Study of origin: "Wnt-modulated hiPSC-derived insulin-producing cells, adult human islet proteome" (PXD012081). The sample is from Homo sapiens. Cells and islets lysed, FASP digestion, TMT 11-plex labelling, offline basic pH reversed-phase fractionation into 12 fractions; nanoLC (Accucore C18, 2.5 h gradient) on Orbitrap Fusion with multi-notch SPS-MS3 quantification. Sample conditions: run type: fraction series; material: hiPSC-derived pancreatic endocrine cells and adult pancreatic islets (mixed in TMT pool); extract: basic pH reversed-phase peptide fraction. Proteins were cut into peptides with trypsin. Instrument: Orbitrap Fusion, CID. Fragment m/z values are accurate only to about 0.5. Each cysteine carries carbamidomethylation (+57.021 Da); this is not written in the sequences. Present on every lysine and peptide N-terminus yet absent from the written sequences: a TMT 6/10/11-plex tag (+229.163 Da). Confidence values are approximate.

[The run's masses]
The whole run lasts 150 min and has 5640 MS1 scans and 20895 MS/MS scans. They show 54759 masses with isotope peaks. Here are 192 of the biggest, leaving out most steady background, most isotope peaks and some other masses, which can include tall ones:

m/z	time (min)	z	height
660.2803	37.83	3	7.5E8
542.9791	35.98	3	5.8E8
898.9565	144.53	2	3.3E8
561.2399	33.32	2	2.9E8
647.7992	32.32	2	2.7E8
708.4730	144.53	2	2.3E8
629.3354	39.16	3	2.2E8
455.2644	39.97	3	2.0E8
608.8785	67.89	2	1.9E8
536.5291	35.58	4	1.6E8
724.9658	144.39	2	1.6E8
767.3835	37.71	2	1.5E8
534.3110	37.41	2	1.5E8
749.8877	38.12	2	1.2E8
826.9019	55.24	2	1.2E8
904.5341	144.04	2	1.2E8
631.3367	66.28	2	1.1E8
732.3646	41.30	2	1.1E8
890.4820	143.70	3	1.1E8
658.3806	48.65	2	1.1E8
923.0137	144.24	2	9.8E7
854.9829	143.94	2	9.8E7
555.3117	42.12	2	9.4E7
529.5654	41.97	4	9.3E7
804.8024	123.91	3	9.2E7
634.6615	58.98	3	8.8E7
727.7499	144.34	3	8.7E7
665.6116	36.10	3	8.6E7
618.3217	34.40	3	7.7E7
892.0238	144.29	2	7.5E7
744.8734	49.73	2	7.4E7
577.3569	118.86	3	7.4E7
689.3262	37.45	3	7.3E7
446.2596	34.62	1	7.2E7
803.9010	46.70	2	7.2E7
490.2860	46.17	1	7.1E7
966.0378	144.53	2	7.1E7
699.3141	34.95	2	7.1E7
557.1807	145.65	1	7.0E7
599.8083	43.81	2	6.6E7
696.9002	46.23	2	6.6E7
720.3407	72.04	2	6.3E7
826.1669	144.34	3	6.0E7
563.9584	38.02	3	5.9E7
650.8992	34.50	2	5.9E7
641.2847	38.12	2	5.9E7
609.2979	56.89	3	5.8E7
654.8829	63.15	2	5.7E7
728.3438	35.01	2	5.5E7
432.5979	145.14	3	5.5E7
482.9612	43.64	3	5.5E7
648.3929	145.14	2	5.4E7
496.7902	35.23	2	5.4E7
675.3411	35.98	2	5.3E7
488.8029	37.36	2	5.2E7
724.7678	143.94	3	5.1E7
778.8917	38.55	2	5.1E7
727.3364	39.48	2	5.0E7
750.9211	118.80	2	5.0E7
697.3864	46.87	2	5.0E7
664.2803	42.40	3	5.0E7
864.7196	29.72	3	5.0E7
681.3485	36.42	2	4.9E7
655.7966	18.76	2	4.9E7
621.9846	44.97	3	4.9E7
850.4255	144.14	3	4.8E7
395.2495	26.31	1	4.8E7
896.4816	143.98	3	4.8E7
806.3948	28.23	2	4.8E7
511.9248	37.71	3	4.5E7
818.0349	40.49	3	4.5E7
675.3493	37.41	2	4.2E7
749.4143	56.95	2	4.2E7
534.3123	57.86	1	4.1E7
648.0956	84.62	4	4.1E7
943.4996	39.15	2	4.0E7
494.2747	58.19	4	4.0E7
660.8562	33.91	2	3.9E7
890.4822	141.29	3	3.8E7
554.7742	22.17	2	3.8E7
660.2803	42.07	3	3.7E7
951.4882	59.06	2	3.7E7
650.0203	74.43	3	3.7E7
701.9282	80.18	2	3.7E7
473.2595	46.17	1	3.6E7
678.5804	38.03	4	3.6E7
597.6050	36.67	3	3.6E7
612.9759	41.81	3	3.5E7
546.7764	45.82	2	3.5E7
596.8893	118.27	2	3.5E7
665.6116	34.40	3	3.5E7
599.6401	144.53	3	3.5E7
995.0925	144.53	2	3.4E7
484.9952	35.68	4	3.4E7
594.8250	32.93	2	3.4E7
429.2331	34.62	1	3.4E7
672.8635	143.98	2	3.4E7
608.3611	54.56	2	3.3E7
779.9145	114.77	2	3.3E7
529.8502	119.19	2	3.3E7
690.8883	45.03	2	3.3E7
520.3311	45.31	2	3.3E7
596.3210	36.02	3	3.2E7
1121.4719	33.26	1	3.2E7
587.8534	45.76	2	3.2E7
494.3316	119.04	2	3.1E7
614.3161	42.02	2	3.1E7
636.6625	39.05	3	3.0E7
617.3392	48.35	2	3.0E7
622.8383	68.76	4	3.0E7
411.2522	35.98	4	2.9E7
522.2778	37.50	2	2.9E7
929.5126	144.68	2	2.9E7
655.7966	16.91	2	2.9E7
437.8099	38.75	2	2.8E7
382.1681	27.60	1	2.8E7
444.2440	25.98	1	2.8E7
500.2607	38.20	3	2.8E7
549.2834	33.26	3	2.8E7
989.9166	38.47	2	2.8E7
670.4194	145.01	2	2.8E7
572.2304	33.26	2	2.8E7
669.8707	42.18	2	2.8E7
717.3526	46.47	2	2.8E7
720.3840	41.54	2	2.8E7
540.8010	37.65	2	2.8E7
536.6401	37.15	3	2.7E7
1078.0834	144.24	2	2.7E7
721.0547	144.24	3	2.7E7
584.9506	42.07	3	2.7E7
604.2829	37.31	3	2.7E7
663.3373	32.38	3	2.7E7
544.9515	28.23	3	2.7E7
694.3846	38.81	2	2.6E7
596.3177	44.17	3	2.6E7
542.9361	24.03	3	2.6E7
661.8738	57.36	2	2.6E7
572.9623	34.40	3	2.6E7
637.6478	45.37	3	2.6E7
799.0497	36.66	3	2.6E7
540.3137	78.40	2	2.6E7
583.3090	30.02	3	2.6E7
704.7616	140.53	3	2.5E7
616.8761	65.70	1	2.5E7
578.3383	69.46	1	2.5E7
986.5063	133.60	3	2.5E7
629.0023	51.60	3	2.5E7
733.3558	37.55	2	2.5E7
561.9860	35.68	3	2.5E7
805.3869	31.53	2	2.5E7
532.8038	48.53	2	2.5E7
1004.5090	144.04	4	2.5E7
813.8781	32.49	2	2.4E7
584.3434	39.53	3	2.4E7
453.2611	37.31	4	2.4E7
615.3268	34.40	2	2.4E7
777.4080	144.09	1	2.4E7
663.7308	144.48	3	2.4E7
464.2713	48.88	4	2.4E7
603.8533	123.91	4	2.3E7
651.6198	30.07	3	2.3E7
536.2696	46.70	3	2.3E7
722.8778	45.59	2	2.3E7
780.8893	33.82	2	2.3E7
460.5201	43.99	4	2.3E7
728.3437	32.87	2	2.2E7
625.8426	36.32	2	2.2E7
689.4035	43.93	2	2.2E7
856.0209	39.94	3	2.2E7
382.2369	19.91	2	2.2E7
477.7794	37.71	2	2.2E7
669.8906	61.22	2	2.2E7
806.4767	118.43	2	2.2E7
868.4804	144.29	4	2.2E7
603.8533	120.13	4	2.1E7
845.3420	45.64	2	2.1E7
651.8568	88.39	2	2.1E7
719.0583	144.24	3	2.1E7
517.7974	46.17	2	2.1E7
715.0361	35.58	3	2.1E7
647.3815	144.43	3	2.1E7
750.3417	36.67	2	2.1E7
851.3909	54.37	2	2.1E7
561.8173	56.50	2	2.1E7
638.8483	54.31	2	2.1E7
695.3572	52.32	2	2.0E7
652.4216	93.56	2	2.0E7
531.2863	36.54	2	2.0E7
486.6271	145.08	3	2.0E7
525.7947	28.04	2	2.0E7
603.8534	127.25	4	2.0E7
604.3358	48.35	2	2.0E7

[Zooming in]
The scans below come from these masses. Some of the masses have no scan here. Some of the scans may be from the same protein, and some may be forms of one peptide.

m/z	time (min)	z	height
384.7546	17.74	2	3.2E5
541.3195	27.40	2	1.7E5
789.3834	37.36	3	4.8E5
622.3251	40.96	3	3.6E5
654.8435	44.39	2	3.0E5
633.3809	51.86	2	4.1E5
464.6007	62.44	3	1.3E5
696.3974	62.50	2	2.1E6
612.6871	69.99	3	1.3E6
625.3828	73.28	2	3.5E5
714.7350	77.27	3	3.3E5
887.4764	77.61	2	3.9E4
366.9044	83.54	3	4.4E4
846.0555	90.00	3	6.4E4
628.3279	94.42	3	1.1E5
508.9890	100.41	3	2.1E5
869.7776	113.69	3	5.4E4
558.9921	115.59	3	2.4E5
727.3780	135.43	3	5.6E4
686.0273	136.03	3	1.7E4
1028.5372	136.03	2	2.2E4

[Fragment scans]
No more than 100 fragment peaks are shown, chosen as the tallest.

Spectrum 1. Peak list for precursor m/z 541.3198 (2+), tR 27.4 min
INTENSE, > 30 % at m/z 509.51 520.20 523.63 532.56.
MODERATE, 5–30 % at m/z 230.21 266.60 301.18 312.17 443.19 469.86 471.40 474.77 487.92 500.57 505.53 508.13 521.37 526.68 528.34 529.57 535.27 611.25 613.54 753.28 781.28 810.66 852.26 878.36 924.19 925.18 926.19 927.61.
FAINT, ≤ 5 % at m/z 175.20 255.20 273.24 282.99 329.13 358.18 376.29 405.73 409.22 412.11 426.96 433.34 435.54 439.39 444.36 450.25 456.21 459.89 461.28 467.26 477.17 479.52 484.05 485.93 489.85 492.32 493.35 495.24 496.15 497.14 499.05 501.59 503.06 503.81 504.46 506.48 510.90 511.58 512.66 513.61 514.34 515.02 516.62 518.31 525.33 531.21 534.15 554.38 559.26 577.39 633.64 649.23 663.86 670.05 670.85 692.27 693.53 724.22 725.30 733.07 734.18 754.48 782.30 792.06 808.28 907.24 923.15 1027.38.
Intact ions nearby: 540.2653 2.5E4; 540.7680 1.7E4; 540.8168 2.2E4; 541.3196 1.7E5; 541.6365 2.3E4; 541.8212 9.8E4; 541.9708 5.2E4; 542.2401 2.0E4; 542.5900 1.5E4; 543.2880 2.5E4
Interpretation: AGLGPQGPR
P(correct): 99%
Fragment ions: {"y1": 175.20, "y3": 329.13, "y5": 554.38, "y6": 611.25, "y8": 781.28, "b1": 301.18, "b2": 358.18, "b3": 471.40, "b4": 528.34, "b6": 753.28, "b7": 810.66, "y2-NH3": 255.20, "y3-NH3": 312.17, "a1": 273.24, "p-H2O 2+": 532.56, "y8 isotope": 782.30}

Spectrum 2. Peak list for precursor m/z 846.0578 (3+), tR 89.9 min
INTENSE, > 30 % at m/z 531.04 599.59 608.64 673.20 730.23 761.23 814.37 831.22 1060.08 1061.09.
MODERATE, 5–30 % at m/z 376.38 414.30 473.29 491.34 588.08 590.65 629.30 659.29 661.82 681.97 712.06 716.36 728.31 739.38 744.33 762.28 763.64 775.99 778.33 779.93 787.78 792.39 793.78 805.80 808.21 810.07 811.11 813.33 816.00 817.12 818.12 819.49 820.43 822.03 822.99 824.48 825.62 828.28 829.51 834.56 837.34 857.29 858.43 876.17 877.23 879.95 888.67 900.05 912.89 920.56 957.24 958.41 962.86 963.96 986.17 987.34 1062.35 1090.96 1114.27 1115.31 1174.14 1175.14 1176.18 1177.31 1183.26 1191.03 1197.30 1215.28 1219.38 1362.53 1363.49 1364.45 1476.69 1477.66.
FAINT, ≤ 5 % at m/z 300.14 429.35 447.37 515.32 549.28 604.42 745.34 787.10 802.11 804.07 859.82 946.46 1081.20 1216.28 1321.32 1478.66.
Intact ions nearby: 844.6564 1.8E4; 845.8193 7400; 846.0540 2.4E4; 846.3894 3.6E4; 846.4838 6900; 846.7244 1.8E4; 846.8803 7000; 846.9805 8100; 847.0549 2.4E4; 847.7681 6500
Interpretation: AEQADLEQTFNPSDPDCVDR
P(correct): 99%
Fragment ions: {"y6": 761.23, "y7": 876.17, "y9": 1060.08, "y10": 1174.14, "y10 2+": 588.08, "y11": 1321.32, "b4": 629.30, "b5": 744.33, "b6": 857.29, "b7": 986.17, "b8": 1114.27, "b9": 1215.28, "b10": 1362.53, "b10 2+": 681.97, "b11": 1476.69, "b12 2+": 787.10, "b13 2+": 831.22, "b9-H2O": 1197.30, "b12-H2O 2+": 778.33, "y4-H2O or y9 2+": 531.04, "b5 isotope": 745.34, "y6 isotope": 762.28, "b6 isotope": 858.43, "y7 isotope": 877.23, "b8 isotope": 1115.31, "y10 isotope": 1175.14, "b9 isotope": 1216.28, "b11 isotope": 1477.66}

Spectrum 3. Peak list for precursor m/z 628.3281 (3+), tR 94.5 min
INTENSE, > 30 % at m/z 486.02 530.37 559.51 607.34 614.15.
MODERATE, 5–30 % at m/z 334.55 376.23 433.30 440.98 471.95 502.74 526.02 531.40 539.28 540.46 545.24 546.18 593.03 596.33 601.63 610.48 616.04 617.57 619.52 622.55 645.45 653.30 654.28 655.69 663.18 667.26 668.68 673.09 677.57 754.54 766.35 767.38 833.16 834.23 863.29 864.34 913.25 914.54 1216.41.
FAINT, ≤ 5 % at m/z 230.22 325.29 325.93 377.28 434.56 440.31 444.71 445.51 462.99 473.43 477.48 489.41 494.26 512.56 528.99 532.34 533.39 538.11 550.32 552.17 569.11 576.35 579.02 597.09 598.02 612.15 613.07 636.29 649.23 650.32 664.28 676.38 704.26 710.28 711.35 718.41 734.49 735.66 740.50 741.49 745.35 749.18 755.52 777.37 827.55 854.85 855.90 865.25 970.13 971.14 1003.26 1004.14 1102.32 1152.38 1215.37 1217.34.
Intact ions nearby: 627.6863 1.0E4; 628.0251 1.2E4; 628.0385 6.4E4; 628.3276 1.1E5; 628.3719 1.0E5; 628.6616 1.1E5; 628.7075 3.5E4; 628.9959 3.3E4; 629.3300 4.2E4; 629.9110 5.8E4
Interpretation: WCQEHFLNYK
P(correct): 99%
Fragment ions: {"y1": 376.23, "y2": 539.28, "y3": 653.30, "y4": 766.35, "b3": 704.26, "b4": 833.16, "b5 2+": 486.02, "b6 2+": 559.51, "b7 2+": 616.04, "b8 2+": 673.09, "b9 2+": 754.54, "y3-NH3": 636.29, "y1 isotope": 377.28, "y2 isotope": 540.46, "y4 isotope": 767.38, "b4 isotope": 834.23}

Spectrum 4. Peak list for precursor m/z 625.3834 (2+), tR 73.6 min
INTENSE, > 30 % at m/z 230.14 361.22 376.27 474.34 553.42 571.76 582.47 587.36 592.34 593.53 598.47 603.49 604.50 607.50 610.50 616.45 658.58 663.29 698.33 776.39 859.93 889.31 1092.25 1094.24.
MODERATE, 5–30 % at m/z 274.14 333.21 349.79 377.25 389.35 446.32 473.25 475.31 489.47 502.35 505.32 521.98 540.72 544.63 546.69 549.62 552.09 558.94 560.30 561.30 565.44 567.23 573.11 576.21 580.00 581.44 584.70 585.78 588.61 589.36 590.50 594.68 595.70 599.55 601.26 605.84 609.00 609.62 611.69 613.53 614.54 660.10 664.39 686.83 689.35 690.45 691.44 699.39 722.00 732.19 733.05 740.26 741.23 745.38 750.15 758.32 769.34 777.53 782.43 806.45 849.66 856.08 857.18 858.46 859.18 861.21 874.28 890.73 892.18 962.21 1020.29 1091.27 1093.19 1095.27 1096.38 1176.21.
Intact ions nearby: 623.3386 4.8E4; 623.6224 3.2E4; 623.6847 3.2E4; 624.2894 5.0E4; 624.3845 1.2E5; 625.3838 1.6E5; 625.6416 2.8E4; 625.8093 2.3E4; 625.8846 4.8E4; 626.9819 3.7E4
Interpretation: MILASEK
P(correct): 99%
Fragment ions: {"y1": 376.27, "y2": 505.32, "y3": 592.34, "y4": 663.29, "y5": 776.39, "b1": 361.22, "b2": 474.34, "b3": 587.36, "b5": 745.38, "a1": 333.21, "a2": 446.32, "p-H2O 2+": 616.45, "y1 isotope": 377.25, "b2 isotope": 475.31, "y4 isotope": 664.39, "y5 isotope": 777.53}

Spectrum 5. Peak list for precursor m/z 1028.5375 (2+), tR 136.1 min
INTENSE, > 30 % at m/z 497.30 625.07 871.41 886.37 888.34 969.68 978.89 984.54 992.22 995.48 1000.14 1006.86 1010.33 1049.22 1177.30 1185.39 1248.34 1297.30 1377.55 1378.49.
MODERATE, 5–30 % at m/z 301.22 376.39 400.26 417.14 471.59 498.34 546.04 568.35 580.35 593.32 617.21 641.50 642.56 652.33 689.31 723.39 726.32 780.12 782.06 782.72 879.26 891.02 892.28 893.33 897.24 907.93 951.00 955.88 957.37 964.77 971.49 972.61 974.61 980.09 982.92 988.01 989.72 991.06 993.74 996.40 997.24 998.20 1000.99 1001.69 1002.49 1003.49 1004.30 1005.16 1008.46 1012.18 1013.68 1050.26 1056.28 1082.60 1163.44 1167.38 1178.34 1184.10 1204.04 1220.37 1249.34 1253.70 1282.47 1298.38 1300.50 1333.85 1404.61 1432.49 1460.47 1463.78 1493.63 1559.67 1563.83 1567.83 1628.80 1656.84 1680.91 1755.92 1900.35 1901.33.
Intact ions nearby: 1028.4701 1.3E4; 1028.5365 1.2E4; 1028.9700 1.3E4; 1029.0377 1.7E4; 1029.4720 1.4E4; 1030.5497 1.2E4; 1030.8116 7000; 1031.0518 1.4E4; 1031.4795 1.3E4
Interpretation: AYEYDEYGLAYIK
P(correct): 99%
Fragment ions: {"y3": 652.33, "y4": 723.39, "y6": 893.33, "y7": 1056.28, "y8": 1185.39, "y9": 1300.50, "y10": 1463.78, "b1": 301.22, "b5": 871.41, "b6": 1000.14, "b7": 1163.44, "b8": 1220.37, "b10": 1404.61, "y9-H2O": 1282.47, "y8 2+ or b3": 593.32, "b6 isotope": 1000.99}

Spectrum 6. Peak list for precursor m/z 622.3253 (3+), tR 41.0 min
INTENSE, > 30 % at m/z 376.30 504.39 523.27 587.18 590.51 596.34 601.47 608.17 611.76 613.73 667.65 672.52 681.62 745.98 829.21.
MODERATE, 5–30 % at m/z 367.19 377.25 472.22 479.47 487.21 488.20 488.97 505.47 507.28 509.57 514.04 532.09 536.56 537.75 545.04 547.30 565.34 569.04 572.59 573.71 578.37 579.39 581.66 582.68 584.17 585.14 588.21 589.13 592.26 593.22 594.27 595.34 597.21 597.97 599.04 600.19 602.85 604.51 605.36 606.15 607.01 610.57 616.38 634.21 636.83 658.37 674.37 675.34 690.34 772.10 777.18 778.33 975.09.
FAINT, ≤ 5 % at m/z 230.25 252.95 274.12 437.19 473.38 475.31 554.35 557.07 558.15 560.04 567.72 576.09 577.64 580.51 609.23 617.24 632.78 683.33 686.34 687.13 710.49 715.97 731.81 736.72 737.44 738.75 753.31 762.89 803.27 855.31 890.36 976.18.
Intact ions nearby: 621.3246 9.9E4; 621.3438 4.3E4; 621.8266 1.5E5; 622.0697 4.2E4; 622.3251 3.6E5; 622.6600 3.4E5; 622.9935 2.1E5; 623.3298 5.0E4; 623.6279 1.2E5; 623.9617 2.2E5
Interpretation: HYSCPTSEGIQK
P(correct): 99%
Fragment ions: {"y1": 376.30, "y2": 504.39, "y4": 674.37, "y8 2+": 545.04, "b1": 367.19, "b4": 777.18, "b7 2+": 532.09, "b8 2+": 596.34, "b10 2+": 681.62, "b6-H2O 2+": 479.47, "b10-H2O 2+": 672.52, "y2-NH3 or y7-H2O 2+": 487.21, "y1 isotope": 377.25, "y2 isotope": 505.47, "y4 isotope": 675.34}

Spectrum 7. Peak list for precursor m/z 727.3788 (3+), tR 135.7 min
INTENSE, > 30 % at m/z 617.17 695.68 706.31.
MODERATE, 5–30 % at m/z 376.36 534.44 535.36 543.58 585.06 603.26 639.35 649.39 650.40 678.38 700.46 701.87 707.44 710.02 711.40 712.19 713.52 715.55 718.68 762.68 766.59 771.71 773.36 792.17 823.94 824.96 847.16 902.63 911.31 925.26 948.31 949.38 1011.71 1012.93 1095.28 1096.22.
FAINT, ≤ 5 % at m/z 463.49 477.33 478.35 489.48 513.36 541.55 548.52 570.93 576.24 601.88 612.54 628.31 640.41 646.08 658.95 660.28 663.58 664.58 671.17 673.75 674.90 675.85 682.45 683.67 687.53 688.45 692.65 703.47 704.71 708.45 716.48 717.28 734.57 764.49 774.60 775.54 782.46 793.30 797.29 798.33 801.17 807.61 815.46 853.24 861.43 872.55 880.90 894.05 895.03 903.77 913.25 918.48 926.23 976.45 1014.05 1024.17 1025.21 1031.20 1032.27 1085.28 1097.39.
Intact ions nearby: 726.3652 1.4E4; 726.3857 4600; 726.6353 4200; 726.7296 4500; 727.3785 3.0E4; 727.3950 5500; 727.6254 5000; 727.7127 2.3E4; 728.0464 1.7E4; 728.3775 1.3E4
Interpretation: FM[Oxidation]DSAQVAHWLDGTK
P(correct): 99%
Fragment ions: {"y1": 376.36, "y2": 477.33, "y3": 534.44, "y4": 649.39, "y7 2+": 543.58, "y12 2+": 771.71, "b3": 639.35, "b9 2+": 617.17, "b10 2+": 710.02, "b11 2+": 766.59, "b12 2+": 823.94, "y5 or y12-H2O 2+": 762.68, "y3 isotope": 535.36, "b3 isotope": 640.41, "y4 isotope": 650.40}

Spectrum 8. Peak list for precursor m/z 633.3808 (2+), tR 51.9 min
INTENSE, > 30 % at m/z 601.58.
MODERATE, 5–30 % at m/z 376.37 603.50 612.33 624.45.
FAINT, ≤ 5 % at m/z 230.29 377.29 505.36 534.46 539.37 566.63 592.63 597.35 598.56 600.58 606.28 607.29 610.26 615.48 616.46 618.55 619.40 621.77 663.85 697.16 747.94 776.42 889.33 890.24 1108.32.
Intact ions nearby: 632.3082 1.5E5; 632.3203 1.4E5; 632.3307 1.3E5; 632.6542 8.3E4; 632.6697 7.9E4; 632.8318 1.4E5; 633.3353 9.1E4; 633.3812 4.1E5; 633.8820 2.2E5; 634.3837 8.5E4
Against scan 4, this peptide measures about 15.99 Da heavier. Shared peaks include scan 4's y1 and y3. Moved by the same mass: scan 4's b3 to 603.50.
Interpretation: M[Oxidation]ILASEK
P(correct): 90%
Fragment ions: {"y1": 376.37, "y3": 592.63, "b3": 603.50, "p-H2O 2+": 624.45}

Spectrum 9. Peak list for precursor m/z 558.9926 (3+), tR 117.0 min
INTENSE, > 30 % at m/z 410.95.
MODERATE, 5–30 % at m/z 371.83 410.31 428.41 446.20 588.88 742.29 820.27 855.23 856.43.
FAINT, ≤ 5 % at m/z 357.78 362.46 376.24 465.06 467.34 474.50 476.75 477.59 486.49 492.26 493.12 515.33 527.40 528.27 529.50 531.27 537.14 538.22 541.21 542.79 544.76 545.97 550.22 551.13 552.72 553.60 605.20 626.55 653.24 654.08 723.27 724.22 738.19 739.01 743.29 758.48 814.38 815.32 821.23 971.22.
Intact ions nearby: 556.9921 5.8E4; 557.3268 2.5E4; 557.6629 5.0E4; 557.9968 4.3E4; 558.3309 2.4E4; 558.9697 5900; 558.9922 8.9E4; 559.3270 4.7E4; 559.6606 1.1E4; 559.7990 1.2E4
Interpretation: DLFHIPPSYK
P(correct): 99%
Fragment ions: {"y1": 376.24, "y4": 723.27, "y5": 820.27, "y5 2+": 410.95, "y6 2+": 467.34, "b4": 742.29, "b4 2+": 371.83, "b5": 855.23, "b5 2+": 428.41, "y4 isotope": 724.22, "b4 isotope": 743.29, "y5 isotope": 821.23, "b5 isotope": 856.43}

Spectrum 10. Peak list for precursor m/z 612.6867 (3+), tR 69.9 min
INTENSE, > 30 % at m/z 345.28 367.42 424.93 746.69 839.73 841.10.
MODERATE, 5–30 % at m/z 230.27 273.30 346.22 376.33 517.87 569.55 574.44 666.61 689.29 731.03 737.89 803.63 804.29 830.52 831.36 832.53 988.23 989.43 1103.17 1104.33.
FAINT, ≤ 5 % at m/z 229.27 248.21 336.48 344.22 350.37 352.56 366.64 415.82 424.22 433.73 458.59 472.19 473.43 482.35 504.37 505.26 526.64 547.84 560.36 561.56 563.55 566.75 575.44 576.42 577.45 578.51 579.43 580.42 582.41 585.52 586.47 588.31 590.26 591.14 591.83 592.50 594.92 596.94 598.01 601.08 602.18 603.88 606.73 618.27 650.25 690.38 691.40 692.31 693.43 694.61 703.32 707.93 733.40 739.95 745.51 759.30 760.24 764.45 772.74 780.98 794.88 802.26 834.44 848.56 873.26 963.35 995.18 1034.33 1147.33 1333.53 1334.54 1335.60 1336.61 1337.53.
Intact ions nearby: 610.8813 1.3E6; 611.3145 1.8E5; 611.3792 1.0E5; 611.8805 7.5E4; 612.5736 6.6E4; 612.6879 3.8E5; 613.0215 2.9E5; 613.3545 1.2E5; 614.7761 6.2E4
Interpretation: N[Deamidated]CLALADDKK
P(correct): 98%
Fragment ions: {"y1": 376.33, "y2": 733.40, "y2 2+": 367.42, "y3": 848.56, "y3 2+": 424.93, "y5 2+": 517.87, "y6 2+": 574.44, "y8 2+": 666.61, "y9 2+": 746.69, "b2": 505.26, "b4": 689.29, "b5": 802.26, "b7": 988.23, "b8": 1103.17, "b9 2+": 731.03, "y3-H2O": 830.52, "y3-NH3": 831.36, "b1 or b4 2+": 345.28, "y9-NH3 2+ or y9-H2O 2+": 737.89, "b4 isotope": 690.38, "b7 isotope": 989.43, "b8 isotope": 1104.33}

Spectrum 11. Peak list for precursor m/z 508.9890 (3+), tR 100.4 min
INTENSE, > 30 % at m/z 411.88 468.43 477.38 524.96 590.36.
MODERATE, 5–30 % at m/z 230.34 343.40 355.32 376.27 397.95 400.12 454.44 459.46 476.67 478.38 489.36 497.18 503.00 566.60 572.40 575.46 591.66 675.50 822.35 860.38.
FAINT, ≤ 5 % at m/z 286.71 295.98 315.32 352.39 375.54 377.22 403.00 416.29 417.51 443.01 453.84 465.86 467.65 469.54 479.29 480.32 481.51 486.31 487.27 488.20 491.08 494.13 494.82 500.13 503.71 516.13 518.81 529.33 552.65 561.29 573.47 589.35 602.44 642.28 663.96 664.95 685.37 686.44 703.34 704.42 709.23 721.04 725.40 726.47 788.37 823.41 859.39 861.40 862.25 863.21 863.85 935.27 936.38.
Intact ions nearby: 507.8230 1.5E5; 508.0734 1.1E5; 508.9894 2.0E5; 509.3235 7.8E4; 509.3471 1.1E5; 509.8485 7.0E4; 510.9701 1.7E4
Interpretation: HLDNLLLTK
P(correct): 99%
Fragment ions: {"y1": 376.27, "y2": 477.38, "y3": 590.36, "y4": 703.34, "b4 2+": 355.32, "b5": 822.35, "b5 2+": 411.88, "b6 2+": 468.43, "b7 2+": 524.96, "b8 2+": 575.46, "y3-H2O": 572.40, "y4-H2O 2+": 343.40, "b8-H2O 2+": 566.60, "p-H2O 3+": 503.00, "y1 isotope": 377.22, "y2 isotope": 478.38, "y3-H2O isotope": 573.47, "y4 isotope": 704.42, "b5 isotope": 823.41}

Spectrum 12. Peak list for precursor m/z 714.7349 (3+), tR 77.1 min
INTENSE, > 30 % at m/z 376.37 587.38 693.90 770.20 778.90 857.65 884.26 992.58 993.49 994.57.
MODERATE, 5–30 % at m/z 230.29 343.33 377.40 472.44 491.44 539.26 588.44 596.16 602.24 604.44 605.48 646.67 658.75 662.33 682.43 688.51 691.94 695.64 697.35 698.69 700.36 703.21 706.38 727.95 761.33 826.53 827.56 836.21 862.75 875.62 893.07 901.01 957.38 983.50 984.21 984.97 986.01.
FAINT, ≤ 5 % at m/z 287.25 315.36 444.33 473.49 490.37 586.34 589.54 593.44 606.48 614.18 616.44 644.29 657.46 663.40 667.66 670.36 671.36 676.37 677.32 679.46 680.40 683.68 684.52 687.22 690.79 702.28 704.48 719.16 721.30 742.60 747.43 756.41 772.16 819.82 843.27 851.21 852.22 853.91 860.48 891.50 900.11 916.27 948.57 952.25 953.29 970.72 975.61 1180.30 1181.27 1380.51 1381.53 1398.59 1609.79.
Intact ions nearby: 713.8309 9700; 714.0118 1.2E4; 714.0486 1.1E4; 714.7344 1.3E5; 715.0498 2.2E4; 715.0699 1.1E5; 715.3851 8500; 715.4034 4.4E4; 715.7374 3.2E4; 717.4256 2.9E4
Interpretation: LEDTYTNKDLDK
P(correct): 99%
Fragment ions: {"y1": 376.37, "y2": 491.44, "y3": 604.44, "y6 2+": 596.16, "y7 2+": 646.67, "y8 2+": 727.95, "y9 2+": 778.90, "y10 2+": 836.21, "b1": 343.33, "b2": 472.44, "b3": 587.38, "b4": 688.51, "b9 2+": 770.20, "b10 2+": 826.53, "b11 2+": 884.26, "a1": 315.36, "a2": 444.33, "y1 isotope": 377.40, "b3 isotope": 588.44, "y3 isotope": 605.48}

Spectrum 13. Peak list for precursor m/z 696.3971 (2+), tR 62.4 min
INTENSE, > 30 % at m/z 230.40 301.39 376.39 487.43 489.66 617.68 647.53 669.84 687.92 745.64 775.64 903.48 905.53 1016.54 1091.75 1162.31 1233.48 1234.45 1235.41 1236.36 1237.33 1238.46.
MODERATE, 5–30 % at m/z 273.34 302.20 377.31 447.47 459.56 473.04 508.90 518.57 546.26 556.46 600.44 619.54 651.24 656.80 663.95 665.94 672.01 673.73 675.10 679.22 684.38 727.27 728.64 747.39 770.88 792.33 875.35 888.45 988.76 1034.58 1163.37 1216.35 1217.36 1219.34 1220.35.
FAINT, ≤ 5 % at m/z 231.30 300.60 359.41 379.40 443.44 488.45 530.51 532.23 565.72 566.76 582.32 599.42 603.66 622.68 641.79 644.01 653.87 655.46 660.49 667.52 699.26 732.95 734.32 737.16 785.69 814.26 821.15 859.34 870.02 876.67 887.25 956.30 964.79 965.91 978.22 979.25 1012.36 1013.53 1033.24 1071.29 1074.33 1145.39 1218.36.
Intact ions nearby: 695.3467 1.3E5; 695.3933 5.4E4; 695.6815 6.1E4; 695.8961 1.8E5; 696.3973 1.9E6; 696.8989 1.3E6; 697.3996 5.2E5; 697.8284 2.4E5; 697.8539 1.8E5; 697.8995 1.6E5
Interpretation: AWCQQLK
P(correct): 99%
Fragment ions: {"y1": 376.39, "y2": 489.66, "y3": 617.68, "y4": 745.64, "y5": 905.53, "y6": 1091.75, "y6 2+": 546.26, "b1": 301.39, "b2": 487.43, "b3": 647.53, "b4": 775.64, "b5": 903.48, "b6": 1016.54, "y1-NH3": 359.41, "y3-NH3": 600.44, "y4-NH3": 728.64, "a1": 273.34, "a2": 459.56, "a3": 619.54, "a6": 988.76, "y1 isotope": 377.31, "b2 isotope": 488.45}

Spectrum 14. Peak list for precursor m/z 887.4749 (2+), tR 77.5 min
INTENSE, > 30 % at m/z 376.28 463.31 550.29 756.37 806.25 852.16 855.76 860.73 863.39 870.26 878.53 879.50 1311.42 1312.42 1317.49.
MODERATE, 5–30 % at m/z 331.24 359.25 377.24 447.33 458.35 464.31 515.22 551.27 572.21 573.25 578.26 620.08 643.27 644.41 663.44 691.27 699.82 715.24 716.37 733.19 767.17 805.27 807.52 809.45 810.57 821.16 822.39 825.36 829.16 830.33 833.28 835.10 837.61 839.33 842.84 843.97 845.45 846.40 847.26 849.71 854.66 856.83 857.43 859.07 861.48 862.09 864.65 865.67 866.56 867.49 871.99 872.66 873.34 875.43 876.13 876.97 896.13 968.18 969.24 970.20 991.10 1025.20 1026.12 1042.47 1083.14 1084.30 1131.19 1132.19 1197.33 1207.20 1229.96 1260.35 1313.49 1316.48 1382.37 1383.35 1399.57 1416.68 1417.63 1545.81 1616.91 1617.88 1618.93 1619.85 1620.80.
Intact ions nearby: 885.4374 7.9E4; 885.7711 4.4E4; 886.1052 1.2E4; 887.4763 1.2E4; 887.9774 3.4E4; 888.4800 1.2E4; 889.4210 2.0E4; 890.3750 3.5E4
Interpretation: EVGGAYYNLDSK
P(correct): 99%
Fragment ions: {"y1": 376.28, "y2": 463.31, "y3": 578.26, "y4": 691.27, "y5": 805.27, "y6": 968.18, "y10": 1316.48, "b1": 359.25, "b3": 515.22, "b4": 572.21, "b5": 643.27, "b6": 806.25, "b7": 969.24, "b10": 1311.42, "p-H2O 2+": 878.53, "y1 isotope": 377.24, "y2 isotope": 464.31, "b7 isotope": 970.20}

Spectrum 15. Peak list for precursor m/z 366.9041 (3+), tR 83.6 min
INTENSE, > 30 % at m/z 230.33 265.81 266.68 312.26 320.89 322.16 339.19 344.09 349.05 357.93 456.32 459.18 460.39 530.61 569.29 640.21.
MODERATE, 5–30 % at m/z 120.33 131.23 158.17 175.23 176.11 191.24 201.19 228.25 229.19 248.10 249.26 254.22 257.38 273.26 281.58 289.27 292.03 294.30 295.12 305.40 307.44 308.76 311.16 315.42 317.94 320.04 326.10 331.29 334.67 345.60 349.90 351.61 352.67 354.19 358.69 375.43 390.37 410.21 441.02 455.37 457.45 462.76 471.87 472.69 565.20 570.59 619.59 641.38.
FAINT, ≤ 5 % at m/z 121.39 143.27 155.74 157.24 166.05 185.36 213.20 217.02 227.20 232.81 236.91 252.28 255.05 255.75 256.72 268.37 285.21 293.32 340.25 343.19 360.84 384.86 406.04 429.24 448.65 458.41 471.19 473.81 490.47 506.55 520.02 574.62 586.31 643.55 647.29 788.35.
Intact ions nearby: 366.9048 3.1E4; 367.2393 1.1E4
Interpretation: IILAFHR
P(correct): 99%
Fragment ions: {"y1": 175.23, "y2": 312.26, "y3": 459.18, "y3 2+": 230.33, "y4 2+": 265.81, "y5 2+": 322.16, "b1": 343.19, "b2": 456.32, "b3": 569.29, "b4 2+": 320.89, "b6 2+": 462.76, "y1-NH3": 158.17, "y2-NH3": 295.12, "b2 isotope": 457.45}

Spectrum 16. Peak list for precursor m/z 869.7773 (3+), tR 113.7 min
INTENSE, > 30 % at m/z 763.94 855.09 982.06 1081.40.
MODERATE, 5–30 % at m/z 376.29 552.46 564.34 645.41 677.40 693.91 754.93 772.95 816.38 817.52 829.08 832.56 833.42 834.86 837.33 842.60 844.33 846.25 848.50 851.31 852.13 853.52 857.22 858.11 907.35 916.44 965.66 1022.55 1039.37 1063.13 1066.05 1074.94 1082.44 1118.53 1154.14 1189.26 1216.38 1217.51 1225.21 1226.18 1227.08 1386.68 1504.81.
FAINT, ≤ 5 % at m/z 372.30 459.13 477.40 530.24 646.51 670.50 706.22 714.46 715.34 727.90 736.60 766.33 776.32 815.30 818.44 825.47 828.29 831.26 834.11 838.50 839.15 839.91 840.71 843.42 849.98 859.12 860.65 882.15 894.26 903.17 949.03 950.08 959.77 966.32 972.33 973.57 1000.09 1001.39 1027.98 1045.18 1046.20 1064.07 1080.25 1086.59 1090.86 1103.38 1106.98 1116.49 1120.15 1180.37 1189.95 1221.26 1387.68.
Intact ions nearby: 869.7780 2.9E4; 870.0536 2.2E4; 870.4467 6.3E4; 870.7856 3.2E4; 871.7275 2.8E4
Interpretation: no peptide assigned

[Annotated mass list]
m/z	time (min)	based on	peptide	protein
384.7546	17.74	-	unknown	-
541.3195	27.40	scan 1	AGLGPQGPR	NOTCH3
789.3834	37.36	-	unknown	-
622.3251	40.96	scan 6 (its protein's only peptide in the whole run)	HYSCPTSEGIQK	TBC1D2B (rests on one peptide)
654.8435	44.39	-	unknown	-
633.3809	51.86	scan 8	M[Oxidation]ILASEK	DHX16
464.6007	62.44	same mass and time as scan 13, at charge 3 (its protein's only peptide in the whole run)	AWCQQLK	DPPA4 (rests on one peptide)
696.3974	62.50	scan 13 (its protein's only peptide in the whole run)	AWCQQLK	DPPA4 (rests on one peptide)
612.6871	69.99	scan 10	N[Deamidated]CLALADDKK	MACROH2A1
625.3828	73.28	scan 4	MILASEK	DHX16
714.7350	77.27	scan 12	LEDTYTNKDLDK	HMGCS2
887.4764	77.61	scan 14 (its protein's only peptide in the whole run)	EVGGAYYNLDSK	JOSD1 (rests on one peptide)
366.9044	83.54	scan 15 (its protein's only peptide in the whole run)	IILAFHR	COG8 (rests on one peptide)
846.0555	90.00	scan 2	AEQADLEQTFNPSDPDCVDR	API5
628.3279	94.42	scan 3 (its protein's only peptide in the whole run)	WCQEHFLNYK	DHX35 (rests on one peptide)
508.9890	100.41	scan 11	HLDNLLLTK	PIK3C3
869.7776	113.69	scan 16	unknown	-
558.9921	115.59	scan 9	DLFHIPPSYK	API5
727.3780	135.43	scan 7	FM[Oxidation]DSAQVAHWLDGTK	EPB41L5
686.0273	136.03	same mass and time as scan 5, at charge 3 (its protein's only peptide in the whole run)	AYEYDEYGLAYIK	ZNF655 (rests on one peptide)
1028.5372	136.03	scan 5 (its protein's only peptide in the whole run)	AYEYDEYGLAYIK	ZNF655 (rests on one peptide)

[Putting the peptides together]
- Scans 2 and 9: 2 peptides of Apoptosis inhibitor 5 (API5, Q9BZZ5). These scans cover residues 218-237 and 427-436 of its 524 residues.